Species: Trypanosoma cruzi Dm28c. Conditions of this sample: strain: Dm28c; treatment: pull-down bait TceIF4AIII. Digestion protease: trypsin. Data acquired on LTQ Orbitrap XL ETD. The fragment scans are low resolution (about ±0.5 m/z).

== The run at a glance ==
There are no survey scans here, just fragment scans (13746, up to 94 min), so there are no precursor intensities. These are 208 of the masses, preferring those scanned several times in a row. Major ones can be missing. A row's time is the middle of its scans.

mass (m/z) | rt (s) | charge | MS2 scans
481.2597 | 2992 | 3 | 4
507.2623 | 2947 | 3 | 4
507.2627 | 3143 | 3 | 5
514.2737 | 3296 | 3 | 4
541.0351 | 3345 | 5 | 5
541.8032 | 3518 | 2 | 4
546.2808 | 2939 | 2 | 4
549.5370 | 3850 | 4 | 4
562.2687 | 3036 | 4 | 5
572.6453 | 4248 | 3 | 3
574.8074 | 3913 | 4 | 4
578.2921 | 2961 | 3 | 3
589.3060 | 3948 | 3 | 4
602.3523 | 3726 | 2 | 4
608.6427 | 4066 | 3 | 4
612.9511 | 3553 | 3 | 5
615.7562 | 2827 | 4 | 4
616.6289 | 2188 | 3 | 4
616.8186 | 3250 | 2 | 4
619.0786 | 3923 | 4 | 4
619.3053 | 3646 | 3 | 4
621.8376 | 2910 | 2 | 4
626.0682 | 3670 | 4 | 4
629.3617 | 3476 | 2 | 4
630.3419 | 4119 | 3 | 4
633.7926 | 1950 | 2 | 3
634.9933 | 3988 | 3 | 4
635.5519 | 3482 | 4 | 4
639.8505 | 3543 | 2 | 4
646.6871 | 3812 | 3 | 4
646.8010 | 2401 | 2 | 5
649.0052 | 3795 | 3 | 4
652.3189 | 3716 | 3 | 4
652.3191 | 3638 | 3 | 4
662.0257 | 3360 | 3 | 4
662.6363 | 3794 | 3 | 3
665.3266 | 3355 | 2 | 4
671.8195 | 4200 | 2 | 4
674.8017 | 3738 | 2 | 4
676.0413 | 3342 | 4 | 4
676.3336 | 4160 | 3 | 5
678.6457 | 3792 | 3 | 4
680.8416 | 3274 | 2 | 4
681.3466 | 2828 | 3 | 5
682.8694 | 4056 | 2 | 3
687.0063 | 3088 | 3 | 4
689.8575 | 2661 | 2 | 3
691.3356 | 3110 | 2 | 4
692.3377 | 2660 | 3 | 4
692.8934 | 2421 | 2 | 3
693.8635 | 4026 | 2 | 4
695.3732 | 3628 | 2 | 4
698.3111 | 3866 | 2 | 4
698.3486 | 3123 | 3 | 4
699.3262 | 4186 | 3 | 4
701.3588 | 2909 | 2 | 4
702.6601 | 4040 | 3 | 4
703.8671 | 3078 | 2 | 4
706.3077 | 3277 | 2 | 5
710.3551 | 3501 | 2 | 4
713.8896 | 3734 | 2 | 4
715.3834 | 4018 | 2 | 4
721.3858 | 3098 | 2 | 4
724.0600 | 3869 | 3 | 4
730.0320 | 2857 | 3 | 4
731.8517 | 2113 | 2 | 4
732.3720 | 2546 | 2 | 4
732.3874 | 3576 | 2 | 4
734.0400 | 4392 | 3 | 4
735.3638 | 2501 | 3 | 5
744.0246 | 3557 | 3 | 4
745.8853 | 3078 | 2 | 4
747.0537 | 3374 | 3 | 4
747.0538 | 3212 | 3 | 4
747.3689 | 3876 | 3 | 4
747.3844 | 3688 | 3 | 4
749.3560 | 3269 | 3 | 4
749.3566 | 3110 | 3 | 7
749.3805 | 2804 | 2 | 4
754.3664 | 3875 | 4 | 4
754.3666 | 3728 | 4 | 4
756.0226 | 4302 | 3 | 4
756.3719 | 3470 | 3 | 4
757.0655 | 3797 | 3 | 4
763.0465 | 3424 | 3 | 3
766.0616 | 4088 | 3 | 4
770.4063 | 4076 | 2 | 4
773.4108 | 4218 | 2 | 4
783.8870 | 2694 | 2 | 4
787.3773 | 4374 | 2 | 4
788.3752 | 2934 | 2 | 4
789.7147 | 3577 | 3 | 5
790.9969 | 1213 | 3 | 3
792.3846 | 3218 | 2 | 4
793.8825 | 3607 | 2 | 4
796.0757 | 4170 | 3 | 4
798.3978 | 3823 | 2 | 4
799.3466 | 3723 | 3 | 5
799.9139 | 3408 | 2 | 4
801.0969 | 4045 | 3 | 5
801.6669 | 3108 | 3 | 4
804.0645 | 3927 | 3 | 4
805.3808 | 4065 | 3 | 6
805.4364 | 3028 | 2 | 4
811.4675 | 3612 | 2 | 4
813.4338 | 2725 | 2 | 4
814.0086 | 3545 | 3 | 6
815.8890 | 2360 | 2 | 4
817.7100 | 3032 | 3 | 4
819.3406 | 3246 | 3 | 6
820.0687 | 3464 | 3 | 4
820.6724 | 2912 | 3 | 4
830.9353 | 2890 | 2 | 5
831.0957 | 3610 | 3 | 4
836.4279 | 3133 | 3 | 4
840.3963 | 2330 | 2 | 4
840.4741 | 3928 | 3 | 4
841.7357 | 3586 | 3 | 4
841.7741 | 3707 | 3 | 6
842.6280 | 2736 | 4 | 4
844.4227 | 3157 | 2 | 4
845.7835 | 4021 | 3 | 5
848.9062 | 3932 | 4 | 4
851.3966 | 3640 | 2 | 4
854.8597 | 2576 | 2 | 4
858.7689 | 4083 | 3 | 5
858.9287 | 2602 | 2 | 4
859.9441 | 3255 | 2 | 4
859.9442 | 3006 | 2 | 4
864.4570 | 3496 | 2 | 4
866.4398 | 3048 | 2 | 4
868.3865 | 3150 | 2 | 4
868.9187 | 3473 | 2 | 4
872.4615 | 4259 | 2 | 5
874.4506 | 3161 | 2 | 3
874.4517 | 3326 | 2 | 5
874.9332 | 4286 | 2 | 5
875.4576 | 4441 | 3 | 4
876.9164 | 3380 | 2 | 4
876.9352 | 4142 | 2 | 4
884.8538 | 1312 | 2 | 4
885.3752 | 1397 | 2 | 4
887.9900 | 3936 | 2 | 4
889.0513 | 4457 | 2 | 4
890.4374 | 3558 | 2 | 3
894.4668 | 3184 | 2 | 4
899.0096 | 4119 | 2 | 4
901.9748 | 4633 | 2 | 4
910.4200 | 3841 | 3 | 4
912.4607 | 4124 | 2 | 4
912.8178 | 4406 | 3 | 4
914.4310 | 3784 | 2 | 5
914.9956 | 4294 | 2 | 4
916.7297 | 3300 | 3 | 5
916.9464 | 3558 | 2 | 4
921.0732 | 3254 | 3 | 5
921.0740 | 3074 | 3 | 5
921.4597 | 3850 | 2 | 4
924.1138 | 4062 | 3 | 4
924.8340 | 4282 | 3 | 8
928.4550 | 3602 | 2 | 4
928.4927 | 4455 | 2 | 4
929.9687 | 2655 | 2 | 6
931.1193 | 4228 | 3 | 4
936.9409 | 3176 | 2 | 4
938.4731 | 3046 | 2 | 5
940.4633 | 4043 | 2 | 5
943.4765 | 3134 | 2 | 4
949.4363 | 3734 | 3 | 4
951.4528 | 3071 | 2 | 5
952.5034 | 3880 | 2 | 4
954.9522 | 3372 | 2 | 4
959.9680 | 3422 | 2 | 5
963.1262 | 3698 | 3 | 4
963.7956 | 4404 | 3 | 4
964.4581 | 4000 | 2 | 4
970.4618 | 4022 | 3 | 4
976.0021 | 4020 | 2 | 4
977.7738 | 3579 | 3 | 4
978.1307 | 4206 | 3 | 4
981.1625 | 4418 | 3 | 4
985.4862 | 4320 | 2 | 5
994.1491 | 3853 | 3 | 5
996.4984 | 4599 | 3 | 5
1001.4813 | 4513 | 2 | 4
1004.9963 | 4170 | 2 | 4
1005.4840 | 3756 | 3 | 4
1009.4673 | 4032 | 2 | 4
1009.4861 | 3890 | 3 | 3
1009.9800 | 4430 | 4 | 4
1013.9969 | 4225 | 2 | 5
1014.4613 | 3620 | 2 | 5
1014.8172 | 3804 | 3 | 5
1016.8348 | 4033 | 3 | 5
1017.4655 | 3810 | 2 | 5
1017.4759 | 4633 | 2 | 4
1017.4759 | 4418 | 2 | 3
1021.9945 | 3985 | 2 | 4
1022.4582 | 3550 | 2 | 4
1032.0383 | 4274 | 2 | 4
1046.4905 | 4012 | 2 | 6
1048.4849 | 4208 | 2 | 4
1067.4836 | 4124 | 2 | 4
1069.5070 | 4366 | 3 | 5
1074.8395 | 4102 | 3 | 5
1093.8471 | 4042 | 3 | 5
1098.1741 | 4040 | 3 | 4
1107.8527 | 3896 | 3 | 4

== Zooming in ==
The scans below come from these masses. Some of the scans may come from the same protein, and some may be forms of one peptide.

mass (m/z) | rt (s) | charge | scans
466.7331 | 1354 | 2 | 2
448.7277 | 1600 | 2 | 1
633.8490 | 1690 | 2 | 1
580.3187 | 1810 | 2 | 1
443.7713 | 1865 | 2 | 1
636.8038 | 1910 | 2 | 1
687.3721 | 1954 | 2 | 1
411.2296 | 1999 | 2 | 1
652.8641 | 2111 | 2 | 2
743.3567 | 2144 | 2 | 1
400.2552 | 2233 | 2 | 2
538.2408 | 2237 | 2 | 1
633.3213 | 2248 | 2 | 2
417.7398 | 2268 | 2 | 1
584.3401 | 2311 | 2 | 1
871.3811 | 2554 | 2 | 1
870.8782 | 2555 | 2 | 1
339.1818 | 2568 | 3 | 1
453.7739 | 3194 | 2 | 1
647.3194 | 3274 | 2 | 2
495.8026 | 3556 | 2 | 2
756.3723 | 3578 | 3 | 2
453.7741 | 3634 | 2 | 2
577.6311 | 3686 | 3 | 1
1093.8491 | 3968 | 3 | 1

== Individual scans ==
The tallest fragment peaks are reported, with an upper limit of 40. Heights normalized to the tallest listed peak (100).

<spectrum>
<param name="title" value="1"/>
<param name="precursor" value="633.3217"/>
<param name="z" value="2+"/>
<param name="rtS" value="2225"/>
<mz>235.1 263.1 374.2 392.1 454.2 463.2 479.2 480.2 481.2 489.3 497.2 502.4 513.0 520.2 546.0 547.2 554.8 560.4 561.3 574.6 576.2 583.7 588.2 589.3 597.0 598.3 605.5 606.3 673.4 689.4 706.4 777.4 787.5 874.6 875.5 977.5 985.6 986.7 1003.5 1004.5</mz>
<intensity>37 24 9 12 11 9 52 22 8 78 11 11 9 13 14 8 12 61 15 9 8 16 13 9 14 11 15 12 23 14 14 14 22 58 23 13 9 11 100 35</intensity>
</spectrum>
Call: VYESNLADLNK
P(correct): 0.99
Other possibilities: none close
From: Small ribosomal subunit protein eS1B (Tc00.1047053511001.9, Q4DZ41) (or a close relative)
Peaks accounted for: y3 (374.2); y4 (489.3); y5 (560.4); y6 (673.4); y7 (787.5); y8 (874.6); y9 (1003.5); y9 2+ (502.4); y10 2+ (583.7); b2 (263.1); b3 (392.1); b4 (479.2); b6 (706.4); b7 (777.4); b5-NH3 (576.2); b6-NH3 (689.4); a2 (235.1); a9 (977.5); b4 iso1 (480.2); y5 iso1 (561.3); y8 iso1 (875.5); y9 iso1 (1004.5)

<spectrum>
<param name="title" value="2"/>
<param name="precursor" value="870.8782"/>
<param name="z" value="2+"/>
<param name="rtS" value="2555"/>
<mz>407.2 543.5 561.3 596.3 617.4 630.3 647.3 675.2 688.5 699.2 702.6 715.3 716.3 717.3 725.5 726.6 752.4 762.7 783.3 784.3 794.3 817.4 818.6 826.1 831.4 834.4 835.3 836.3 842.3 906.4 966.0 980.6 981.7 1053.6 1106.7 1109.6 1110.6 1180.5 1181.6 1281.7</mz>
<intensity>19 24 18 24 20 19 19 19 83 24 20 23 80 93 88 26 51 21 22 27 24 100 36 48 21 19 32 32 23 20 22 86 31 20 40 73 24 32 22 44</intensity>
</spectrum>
Call: DADGTTAEYEADEVVR
P(correct): 0.90
Other possibilities: none close
From: a variant or close relative of Present in the outer mitochondrial membrane proteome 22 (C3747_223g19, A0A2V2VX26)
Peaks accounted for: y5 (617.4); y6 (688.5); y7 (817.4); y8 (980.6); y9 (1109.6); y10 (1180.5); y11 (1281.7); b6 (561.3); b10 (1053.6); b9-H2O (906.4); y7 iso1 (818.6); y8 iso1 (981.7); y9 iso1 (1110.6); y10 iso1 (1181.6)

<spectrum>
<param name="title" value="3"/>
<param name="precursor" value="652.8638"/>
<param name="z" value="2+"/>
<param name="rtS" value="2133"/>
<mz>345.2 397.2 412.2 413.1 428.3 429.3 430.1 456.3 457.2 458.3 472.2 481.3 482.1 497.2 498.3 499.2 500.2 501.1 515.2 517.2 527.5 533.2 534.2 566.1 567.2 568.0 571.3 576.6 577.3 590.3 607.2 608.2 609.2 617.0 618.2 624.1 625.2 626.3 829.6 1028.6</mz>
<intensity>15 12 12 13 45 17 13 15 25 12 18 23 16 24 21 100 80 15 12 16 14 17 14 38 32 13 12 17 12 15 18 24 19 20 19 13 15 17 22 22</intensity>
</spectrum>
Call: YLAQNSTVPIAK
P(correct): 0.90
Other possibilities: none close
From: Aminoglycoside phosphotransferase domain-containing protein (TCDM_08893, V5BFW1)
Peaks accounted for: y4 (428.3); y5 (527.5); y8 (829.6); y10 (1028.6); b5 (590.3); y4 iso1 (429.3)

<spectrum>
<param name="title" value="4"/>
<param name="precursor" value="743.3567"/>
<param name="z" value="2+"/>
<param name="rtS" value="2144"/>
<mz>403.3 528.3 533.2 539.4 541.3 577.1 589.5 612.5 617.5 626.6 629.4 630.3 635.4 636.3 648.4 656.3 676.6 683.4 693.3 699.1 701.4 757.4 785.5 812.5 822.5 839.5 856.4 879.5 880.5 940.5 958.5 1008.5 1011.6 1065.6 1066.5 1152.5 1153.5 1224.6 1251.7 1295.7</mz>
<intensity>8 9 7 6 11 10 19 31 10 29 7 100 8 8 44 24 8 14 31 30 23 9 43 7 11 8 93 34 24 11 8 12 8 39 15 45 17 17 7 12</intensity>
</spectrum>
Call: VVEEAQEAPAAEATA
P(correct): 0.98
Other possibilities: none close
From: Small ribosomal subunit protein eS1B (Tc00.1047053511001.9, Q4DZ41) (or a close relative)
Peaks accounted for: y6 (533.2); y7 (630.3); y8 (701.4); y10 (958.5); b5 (528.3); b6 (656.3); b7 (785.5); b8 (856.4); b12 (1224.6); b13 (1295.7); y8-H2O (683.4); y9-H2O (812.5); y10-H2O (940.5); y11-H2O (1011.6); b8-NH3 (839.5); a7 (757.4)

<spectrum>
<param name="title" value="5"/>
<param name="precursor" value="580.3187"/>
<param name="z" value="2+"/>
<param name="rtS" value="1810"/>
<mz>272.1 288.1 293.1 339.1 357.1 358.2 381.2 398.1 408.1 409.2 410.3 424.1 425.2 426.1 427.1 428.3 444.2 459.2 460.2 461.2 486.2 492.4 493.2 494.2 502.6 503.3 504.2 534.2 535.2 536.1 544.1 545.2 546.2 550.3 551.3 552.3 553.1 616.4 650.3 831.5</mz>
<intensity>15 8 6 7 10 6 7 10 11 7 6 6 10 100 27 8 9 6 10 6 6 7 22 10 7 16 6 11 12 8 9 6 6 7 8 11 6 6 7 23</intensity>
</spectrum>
Call: SAAVSQLQVEK
P(correct): 0.90
Other possibilities: none close
From: Translation initiation factor (TCDM_05157, V5AZD7)
Peaks accounted for: y4 (503.3); y5 (616.4); y7 (831.5); b6 (544.1); y3-H2O (357.1); y4-NH3 (486.2); b5-H2O (398.1); y4 iso1 (504.2)

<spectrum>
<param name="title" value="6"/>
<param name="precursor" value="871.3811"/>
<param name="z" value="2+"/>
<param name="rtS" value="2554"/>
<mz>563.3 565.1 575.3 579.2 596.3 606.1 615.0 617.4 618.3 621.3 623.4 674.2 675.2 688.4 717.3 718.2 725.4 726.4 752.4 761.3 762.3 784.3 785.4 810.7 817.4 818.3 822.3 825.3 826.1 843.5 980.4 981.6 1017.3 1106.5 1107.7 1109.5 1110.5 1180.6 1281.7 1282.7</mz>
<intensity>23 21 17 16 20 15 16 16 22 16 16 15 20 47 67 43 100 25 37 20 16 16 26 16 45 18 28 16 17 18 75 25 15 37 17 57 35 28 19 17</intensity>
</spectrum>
Call: DADGTTAEYEADEVVR via the M+1 peak
P(correct): 0.90
Other possibilities: none close
From: a variant or close relative of Present in the outer mitochondrial membrane proteome 22 (C3747_223g19, A0A2V2VX26)
Peaks accounted for: y5 (617.4); y6 (688.4); y7 (817.4); y8 (980.4); y9 (1109.5); y10 (1180.6); y11 (1281.7); b8 (761.3); b11-H2O (1106.5); y7 iso1 (818.3); y8 iso1 (981.6); y9 iso1 (1110.5); y11 iso1 (1282.7)

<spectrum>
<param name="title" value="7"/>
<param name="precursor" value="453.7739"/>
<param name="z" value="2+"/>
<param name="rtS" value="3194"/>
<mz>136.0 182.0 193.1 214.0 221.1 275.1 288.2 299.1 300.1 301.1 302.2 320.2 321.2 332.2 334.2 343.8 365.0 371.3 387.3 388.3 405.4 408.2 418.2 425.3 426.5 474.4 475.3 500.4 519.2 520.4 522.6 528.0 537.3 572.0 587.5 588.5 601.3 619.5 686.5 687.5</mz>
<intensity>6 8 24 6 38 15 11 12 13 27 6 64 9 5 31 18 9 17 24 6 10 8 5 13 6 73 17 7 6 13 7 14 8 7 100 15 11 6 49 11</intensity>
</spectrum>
Call: SAFLTVIR
P(correct): 0.80
Other possibilities: none close
From: a variant or close relative of Dispersed gene family protein 1 (DGF-1) (C4B63_110g48, A0A2V2UUE0), if the peptide is right
Peaks accounted for: y3 (387.3); y5 2+ (301.1); b5 (520.4); b6 (619.5); y2 or b3-H2O (288.2); y5 or b6-H2O (601.3); y3 iso1 (388.3)

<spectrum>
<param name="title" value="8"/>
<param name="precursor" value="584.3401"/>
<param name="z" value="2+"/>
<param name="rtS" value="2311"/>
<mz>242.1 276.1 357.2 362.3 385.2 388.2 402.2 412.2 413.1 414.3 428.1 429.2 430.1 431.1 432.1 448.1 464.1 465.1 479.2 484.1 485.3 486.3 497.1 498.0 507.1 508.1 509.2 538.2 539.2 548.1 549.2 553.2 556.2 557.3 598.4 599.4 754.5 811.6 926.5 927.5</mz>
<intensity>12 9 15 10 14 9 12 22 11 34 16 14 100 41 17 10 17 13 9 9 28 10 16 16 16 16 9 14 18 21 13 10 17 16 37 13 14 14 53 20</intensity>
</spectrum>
Call: LQDGGVLAPAVK
P(correct): 0.99
Other possibilities: none close
From: Serine/threonine-protein kinase RIO1 (TCDM_02975, V5BUJ3)
Peaks accounted for: y5 (485.3); y6 (598.4); y8 (754.5); y9 (811.6); y10 (926.5); y10 2+ (464.1); b2 (242.1); b3 (357.2); y4 or b4 (414.3); y5 iso1 (486.3); y6 iso1 (599.4); y10 iso1 (927.5)

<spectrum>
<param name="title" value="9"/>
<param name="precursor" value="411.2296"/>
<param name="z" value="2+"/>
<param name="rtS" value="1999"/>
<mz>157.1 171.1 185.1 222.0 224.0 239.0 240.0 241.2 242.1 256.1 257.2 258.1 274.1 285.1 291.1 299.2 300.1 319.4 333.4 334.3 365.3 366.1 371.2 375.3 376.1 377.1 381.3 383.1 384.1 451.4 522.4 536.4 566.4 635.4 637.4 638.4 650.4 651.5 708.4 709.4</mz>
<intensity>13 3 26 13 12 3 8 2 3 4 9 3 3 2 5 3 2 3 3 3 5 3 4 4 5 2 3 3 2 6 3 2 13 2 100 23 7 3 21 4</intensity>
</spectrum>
Call: IAADYLR
P(correct): 0.98
Other possibilities: none close
From: Small ribosomal subunit protein eS1B (Tc00.1047053511001.9, Q4DZ41) (or a close relative)
Peaks accounted for: y3 (451.4); y4 (566.4); y5 (637.4); y6 (708.4); b2 (185.1); b3 (256.1); b4 (371.2); a2 or y1-H2O (157.1); y5 iso1 (638.4); y6 iso1 (709.4)

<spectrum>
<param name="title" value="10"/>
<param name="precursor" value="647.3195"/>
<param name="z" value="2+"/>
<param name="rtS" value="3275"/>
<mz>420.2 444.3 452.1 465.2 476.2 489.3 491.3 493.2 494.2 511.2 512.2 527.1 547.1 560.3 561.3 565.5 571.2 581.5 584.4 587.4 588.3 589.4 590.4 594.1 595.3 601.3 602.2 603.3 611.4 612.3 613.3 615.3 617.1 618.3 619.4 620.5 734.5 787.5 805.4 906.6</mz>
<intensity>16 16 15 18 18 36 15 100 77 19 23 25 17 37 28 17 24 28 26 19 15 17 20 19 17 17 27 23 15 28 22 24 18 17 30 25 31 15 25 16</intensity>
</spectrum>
Call: [Formyl]-VYESNLADLNK
P(correct): 0.35
Other possibilities: none close
From: Small ribosomal subunit protein eS1B (Tc00.1047053511001.9, Q4DZ41) (or a close relative), if the peptide is right
Peaks accounted for: y4 (489.3); y5 (560.3); y7 (787.5); b3 (420.2); b6 (734.5); b7 (805.4)

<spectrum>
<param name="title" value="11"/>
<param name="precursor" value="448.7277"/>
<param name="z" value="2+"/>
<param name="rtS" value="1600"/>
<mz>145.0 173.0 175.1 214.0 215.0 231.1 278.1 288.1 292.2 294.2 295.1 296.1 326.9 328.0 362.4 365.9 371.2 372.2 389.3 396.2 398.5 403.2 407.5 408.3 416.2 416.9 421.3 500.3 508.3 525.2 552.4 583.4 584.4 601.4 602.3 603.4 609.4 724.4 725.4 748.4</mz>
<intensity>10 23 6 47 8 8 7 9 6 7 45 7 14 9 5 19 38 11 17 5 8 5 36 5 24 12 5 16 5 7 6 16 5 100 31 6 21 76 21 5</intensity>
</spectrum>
Call: TADGYTLR
P(correct): 0.99
Other possibilities: none close
From: Small ribosomal subunit protein eS1B (Tc00.1047053511001.9, Q4DZ41) (or a close relative)
Peaks accounted for: y1 (175.1); y3 (389.3); y4 (552.4); y5 (609.4); y6 (724.4); b2 (173.0); b3 (288.1); b5 (508.3); y3-H2O (371.2); a2 (145.0); y6 iso1 (725.4)

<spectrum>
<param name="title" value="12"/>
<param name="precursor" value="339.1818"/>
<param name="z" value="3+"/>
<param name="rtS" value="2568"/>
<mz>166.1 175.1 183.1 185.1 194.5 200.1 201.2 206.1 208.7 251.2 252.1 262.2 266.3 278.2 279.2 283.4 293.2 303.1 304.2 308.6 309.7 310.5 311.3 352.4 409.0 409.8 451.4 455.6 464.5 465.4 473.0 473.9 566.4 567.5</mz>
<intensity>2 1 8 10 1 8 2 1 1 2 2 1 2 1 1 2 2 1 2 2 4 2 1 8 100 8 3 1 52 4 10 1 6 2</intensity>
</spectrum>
Call: none found

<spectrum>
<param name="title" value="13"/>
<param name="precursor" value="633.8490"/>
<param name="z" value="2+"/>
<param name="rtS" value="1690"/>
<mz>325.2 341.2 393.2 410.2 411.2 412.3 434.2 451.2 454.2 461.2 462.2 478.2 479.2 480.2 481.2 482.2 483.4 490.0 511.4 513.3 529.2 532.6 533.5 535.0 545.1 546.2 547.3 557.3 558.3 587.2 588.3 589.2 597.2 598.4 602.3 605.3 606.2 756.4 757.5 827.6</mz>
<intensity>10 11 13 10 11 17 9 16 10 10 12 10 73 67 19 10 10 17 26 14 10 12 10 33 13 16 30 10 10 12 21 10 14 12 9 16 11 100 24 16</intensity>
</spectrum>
Call: VVLGAAPGNNAQR
P(correct): 0.90
Other possibilities: none close
From: Serine/threonine-protein kinase RIO1 (TCDM_02975, V5BUJ3)
Peaks accounted for: y5 (602.3); y7 (756.4); y8 (827.6); y11 2+ (535.0); b6 (511.4); a4 (341.2); a5 (412.3); y7 iso1 (757.5)

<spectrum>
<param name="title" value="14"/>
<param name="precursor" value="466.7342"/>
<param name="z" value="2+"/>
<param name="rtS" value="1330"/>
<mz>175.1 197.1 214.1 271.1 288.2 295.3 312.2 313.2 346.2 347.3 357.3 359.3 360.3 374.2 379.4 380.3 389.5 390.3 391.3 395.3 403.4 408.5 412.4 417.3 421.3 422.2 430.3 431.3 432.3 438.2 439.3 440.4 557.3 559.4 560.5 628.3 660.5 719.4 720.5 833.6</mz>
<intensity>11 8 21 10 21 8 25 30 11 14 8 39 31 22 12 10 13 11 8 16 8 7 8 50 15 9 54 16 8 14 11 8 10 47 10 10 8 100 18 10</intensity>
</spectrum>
Call: VNC[Carbamidomethyl]EAALR
P(correct): 0.99
Other possibilities: none close
From: Short-chain dehydrogenase (TCDM_14510, V5B6S6)
Peaks accounted for: y1 (175.1); y2 (288.2); y3 (359.3); y4 (430.3); y5 (559.4); y6 (719.4); y7 (833.6); y7 2+ (417.3); b2 (214.1); b3 (374.2); y4-H2O (412.4); y7-H2O 2+ (408.5); b2-NH3 (197.1); b3-NH3 (357.3); b5-NH3 (557.3); b6-NH3 (628.3); a3 (346.2); y4 iso1 (431.3); y5 iso1 (560.5); y6 iso1 (720.5)

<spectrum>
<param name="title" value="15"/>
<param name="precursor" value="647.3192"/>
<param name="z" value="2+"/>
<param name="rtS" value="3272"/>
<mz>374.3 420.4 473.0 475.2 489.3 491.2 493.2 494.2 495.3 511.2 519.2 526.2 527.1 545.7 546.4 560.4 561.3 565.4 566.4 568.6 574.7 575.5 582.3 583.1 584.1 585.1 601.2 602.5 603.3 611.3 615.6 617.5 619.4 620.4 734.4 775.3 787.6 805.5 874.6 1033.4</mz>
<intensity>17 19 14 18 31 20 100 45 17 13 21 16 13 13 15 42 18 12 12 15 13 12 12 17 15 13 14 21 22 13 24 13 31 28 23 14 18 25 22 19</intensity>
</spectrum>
Relative to scan 1, the neutral mass is about 28.00 Da heavier. Recurring here: scan 1's y3, y4, y5, y7 and y8. Shifted by that mass: scan 1's b3 to 420.4, b6 to 734.4, b7 to 805.5.
Call: [Formyl]-VYESNLADLNK
P(correct): 0.90
Other possibilities: none close
From: Small ribosomal subunit protein eS1B (Tc00.1047053511001.9, Q4DZ41) (or a close relative)
Peaks accounted for: y3 (374.3); y4 (489.3); y5 (560.4); y7 (787.6); y8 (874.6); b3 (420.4); b6 (734.4); b7 (805.5); b5-H2O (603.3); y5 iso1 (561.3)

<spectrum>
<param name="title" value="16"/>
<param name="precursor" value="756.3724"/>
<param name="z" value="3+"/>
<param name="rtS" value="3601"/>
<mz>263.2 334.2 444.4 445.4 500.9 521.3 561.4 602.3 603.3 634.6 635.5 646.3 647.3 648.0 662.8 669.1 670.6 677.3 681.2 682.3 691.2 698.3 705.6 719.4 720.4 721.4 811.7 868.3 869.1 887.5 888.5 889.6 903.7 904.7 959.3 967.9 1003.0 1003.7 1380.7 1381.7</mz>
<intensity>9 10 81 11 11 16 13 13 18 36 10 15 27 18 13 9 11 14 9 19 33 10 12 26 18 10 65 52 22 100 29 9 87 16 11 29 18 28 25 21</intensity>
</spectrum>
Call: FDAQALLNAHGEIPASAEGEAR
P(correct): 0.90
Other possibilities: none close
From: Small ribosomal subunit protein eS1B (Tc00.1047053511001.9, Q4DZ41) (or a close relative)
Peaks accounted for: y5 (561.4); y7 (719.4); y9 (887.5); y9 2+ (444.4); y10 2+ (500.9); y14 2+ (698.3); y16 2+ (811.7); y17 2+ (868.3); y18 2+ (903.7); y19 2+ (967.9); y20 3+ (669.1); b2 (263.2); b3 (334.2); b6 (646.3); b12 2+ (634.6); b13 (1380.7); b13 2+ (691.2); y9 iso1 (888.5); b13 iso1 (1381.7)

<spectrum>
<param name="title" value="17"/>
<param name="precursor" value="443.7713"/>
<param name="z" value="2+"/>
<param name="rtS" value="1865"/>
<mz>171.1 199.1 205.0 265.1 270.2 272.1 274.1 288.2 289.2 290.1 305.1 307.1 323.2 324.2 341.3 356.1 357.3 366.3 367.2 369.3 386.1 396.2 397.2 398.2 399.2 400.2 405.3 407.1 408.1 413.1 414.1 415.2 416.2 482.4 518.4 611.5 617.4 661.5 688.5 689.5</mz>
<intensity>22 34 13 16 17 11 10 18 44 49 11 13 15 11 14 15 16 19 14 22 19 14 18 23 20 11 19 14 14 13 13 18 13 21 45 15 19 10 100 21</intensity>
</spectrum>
Call: VVAVITER
P(correct): 0.98
Other possibilities: none close
From: Present in the outer mitochondrial membrane proteome 22 (C3747_223g19, A0A2V2VX26)
Peaks accounted for: y3 (405.3); y4 (518.4); y5 (617.4); y6 (688.5); b2 (199.1); b3 (270.2); b4 (369.3); b5 (482.4); a2 (171.1); y6 iso1 (689.5)

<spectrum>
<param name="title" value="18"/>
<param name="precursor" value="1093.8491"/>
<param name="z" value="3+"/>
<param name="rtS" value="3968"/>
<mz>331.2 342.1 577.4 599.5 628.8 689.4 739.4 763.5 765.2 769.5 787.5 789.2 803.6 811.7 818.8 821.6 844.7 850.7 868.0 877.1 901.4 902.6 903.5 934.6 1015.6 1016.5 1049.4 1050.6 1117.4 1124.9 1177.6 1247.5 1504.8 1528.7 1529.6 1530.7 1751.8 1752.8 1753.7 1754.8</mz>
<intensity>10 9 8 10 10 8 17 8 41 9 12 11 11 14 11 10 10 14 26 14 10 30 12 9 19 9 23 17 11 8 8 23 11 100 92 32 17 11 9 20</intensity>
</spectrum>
Call: not identified

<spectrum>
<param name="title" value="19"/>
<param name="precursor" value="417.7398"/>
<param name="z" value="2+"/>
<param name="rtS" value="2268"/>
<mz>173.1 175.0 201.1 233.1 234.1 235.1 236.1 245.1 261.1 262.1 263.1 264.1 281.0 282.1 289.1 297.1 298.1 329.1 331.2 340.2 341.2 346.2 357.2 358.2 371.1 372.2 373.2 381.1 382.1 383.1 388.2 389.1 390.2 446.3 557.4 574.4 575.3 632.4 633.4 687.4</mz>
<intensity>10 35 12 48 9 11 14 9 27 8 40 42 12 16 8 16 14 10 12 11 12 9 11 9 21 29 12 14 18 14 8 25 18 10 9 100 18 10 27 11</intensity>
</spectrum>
Call: FLQDALK
P(correct): 0.98
Other possibilities: none close
From: Present in the outer mitochondrial membrane proteome 22 (C3747_223g19, A0A2V2VX26)
Peaks accounted for: y3 (331.2); y4 (446.3); y5 (574.4); y6 (687.4); b2 (261.1); b3 (389.1); b3-H2O (371.1); b3-NH3 (372.2); a2 (233.1)

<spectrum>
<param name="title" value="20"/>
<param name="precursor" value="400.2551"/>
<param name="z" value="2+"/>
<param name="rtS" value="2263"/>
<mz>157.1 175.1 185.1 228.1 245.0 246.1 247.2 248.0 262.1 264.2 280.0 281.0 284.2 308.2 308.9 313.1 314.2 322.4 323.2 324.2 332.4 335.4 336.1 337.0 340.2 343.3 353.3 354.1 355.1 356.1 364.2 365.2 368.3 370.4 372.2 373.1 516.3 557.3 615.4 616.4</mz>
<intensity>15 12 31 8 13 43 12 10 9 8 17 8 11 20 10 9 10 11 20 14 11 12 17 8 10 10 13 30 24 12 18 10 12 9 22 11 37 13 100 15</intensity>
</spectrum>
Call: LAVEVIR
P(correct): 0.85
Other possibilities: none close
From: PCI domain-containing protein (TCDM_05619, V5BDS8)
Peaks accounted for: y1 (175.1); y4 (516.3); y5 (615.4); b2 (185.1); b3 (284.2); a2 or y1-H2O (157.1); y5 iso1 (616.4)

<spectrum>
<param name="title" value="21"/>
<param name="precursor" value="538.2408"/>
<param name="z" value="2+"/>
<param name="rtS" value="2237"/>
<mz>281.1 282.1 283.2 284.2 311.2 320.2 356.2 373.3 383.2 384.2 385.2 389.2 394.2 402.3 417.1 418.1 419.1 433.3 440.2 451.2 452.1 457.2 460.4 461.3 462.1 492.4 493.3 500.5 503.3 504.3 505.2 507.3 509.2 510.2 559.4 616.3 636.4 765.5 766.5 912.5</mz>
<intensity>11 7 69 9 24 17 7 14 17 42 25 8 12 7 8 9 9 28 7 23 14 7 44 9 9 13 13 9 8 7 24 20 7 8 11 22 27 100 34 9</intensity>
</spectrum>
Call: YFEELC[Carbamidomethyl]SK
P(correct): 0.98
Other possibilities: none close
From: Putative 3-hydroxy-3-methylglutaryl-CoA synthase (C3747_42g182, A0A2V2WYH2)
Peaks accounted for: y3 (394.2); y4 (507.3); y5 (636.4); y6 (765.5); y6 2+ (383.2); y7 (912.5); b2 (311.2); b3 (440.2); a2 (283.2); y6 iso1 (766.5)

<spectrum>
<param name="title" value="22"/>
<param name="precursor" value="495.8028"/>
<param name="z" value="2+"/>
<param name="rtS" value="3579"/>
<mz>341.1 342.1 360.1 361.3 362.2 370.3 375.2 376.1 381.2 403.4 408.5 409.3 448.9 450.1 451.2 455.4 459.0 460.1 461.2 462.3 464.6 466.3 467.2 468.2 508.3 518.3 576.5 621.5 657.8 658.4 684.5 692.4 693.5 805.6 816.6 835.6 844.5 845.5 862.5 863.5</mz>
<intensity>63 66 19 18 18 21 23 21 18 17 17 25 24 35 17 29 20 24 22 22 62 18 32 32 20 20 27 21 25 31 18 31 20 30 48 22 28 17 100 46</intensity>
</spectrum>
Call: QAVALFTIK
P(correct): 0.85
Other possibilities: none close
From: Uncharacterized protein (TCDM_01118, V5BZS0)
Peaks accounted for: y4 (508.3); y5 (621.5); y6 (692.4); y8 (862.5); b4 (370.3); b8 (844.5); b5-NH3 (466.3); b8 iso1 (845.5); y8 iso1 (863.5)

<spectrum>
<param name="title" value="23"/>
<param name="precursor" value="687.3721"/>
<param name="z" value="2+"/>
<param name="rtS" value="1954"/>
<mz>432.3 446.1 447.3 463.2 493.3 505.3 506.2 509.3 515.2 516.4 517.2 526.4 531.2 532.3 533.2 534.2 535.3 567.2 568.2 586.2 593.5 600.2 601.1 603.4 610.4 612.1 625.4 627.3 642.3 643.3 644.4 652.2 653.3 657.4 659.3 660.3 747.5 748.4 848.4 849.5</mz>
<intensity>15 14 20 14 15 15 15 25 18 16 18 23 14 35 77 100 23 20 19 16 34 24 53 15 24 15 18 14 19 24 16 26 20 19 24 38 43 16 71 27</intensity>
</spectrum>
Call: ALNNLTGSATGVQK
P(correct): 0.90
Other possibilities: none close
From: Mitochondrial carrier protein (TCDM_00839, V5BVW0)
Peaks accounted for: y5 (532.3); y6 (603.4); y8 (747.5); y9 (848.4); b5 (526.4); b6 (627.3); b5-NH3 (509.3); b6-NH3 (610.4); y8 iso1 (748.4); y9 iso1 (849.5)

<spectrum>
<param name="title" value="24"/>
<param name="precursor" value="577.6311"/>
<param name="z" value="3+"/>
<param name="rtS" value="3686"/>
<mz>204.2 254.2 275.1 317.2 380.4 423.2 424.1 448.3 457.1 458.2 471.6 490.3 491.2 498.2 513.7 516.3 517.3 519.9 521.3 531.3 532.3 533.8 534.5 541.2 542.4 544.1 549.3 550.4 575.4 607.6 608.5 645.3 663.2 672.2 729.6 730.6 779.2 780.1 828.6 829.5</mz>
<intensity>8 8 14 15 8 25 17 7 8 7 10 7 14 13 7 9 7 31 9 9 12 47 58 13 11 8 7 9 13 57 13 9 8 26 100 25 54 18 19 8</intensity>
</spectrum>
Call: not identified

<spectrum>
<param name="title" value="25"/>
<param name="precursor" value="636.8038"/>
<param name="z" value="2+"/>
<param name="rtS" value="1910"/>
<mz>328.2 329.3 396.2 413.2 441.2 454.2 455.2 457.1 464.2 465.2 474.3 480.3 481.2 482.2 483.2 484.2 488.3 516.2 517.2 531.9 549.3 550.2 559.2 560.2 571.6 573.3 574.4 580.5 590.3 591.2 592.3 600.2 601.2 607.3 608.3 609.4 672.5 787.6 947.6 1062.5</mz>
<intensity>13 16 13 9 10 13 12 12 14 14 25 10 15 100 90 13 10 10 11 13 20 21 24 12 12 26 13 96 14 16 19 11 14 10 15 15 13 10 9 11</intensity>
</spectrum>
Call: LPDC[Carbamidomethyl]DVVANNR
P(correct): 0.99
Other possibilities: none close
From: Transmembrane 9 superfamily member (TCDM_07779, V5D9U0)
Peaks accounted for: y4 (474.3); y5 (573.3); y6 (672.5); y7 (787.6); y8 (947.6); y9 (1062.5); y9 2+ (531.9); y10 2+ (580.5); b5 (601.2); y5 iso1 (574.4)

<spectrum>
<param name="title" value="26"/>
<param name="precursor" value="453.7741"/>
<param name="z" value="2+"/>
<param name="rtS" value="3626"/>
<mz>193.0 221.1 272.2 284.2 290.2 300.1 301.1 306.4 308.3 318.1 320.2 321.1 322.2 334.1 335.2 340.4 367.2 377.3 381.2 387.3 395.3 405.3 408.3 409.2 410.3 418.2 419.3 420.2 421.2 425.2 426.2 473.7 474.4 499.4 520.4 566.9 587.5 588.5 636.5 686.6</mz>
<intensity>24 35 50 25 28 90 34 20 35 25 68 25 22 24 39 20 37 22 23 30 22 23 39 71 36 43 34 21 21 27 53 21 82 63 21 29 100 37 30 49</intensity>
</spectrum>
Call: SAFLTVIR
P(correct): 0.90
Other possibilities: none close
From: a variant or close relative of Dispersed gene family protein 1 (DGF-1) (C4B63_110g48, A0A2V2UUE0)
Peaks accounted for: y3 (387.3); b3 (306.4); b5 (520.4)

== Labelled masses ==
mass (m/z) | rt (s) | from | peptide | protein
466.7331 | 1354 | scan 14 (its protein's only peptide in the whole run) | VNC[Carbamidomethyl]EAALR | Short-chain dehydrogenase (V5B6S6) (rests on one peptide)
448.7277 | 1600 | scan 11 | TADGYTLR | Tc00.1047053511001.9 (or a close relative)
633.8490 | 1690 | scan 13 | VVLGAAPGNNAQR | Serine/threonine-protein kinase RIO1 (V5BUJ3)
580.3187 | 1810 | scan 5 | SAAVSQLQVEK | Translation initiation factor (V5AZD7)
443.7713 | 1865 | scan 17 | VVAVITER | Present in the outer mitochondrial membrane proteome 22 (A0A2V2VX26)
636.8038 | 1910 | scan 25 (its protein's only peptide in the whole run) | LPDC[Carbamidomethyl]DVVANNR | Transmembrane 9 superfamily member (V5D9U0) (rests on one peptide)
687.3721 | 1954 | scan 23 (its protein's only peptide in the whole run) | ALNNLTGSATGVQK | Mitochondrial carrier protein (V5BVW0) (rests on one peptide)
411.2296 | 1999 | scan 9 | IAADYLR | Tc00.1047053511001.9 (or a close relative)
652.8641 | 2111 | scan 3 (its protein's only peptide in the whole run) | YLAQNSTVPIAK | Aminoglycoside phosphotransferase domain-containing protein (V5BFW1) (rests on one peptide)
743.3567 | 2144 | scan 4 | VVEEAQEAPAAEATA | Tc00.1047053511001.9 (or a close relative)
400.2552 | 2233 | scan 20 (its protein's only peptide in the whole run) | LAVEVIR | PCI domain-containing protein (V5BDS8) (rests on one peptide)
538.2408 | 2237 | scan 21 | YFEELC[Carbamidomethyl]SK | Putative 3-hydroxy-3-methylglutaryl-CoA synthase (A0A2V2WYH2)
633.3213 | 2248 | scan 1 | VYESNLADLNK | Tc00.1047053511001.9 (or a close relative)
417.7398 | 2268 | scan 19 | FLQDALK | Present in the outer mitochondrial membrane proteome 22 (A0A2V2VX26)
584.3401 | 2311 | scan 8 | LQDGGVLAPAVK | Serine/threonine-protein kinase RIO1 (V5BUJ3)
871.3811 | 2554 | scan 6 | DADGTTAEYEADEVVR via the M+1 peak | a variant or close relative of Present in the outer mitochondrial membrane proteome 22 (A0A2V2VX26)
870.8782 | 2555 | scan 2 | DADGTTAEYEADEVVR | a variant or close relative of Present in the outer mitochondrial membrane proteome 22 (A0A2V2VX26)
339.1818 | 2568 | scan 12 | unassigned | -
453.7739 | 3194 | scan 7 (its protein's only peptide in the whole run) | SAFLTVIR (uncertain) | a variant or close relative of Dispersed gene family protein 1 (DGF-1) (A0A2V2UUE0), if the peptide is right (rests on one peptide)
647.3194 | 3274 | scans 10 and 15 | [Formyl]-VYESNLADLNK | Tc00.1047053511001.9 (or a close relative)
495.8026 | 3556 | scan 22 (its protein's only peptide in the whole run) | QAVALFTIK | Uncharacterized protein (V5BZS0) (rests on one peptide)
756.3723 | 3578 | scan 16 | FDAQALLNAHGEIPASAEGEAR | Tc00.1047053511001.9 (or a close relative)
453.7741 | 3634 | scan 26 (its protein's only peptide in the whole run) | SAFLTVIR | a variant or close relative of Dispersed gene family protein 1 (DGF-1) (A0A2V2UUE0) (rests on one peptide)
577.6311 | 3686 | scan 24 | unassigned | -
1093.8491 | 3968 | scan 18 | unassigned | -

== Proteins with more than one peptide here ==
- Scans 1, 4, 9, 11, 15 and 16: 5 peptides of Small ribosomal subunit protein eS1B (Tc00.1047053511001.9, Q4DZ41). These scans cover residues 56-62, 65-75, 131-138 and 225-261 of its 261 residues. Each could also come from a close relative. Scan 10 may belong here too.
- Scans 2, 6, 17 and 19: 3 peptides of Present in the outer mitochondrial membrane proteome 22 (C3747_223g19, A0A2V2VX26) or of its close relatives.
- Scans 8 and 13: 2 peptides of Serine/threonine-protein kinase RIO1 (TCDM_02975, V5BUJ3). These scans cover residues 50-62 and 240-251 of its 545 residues.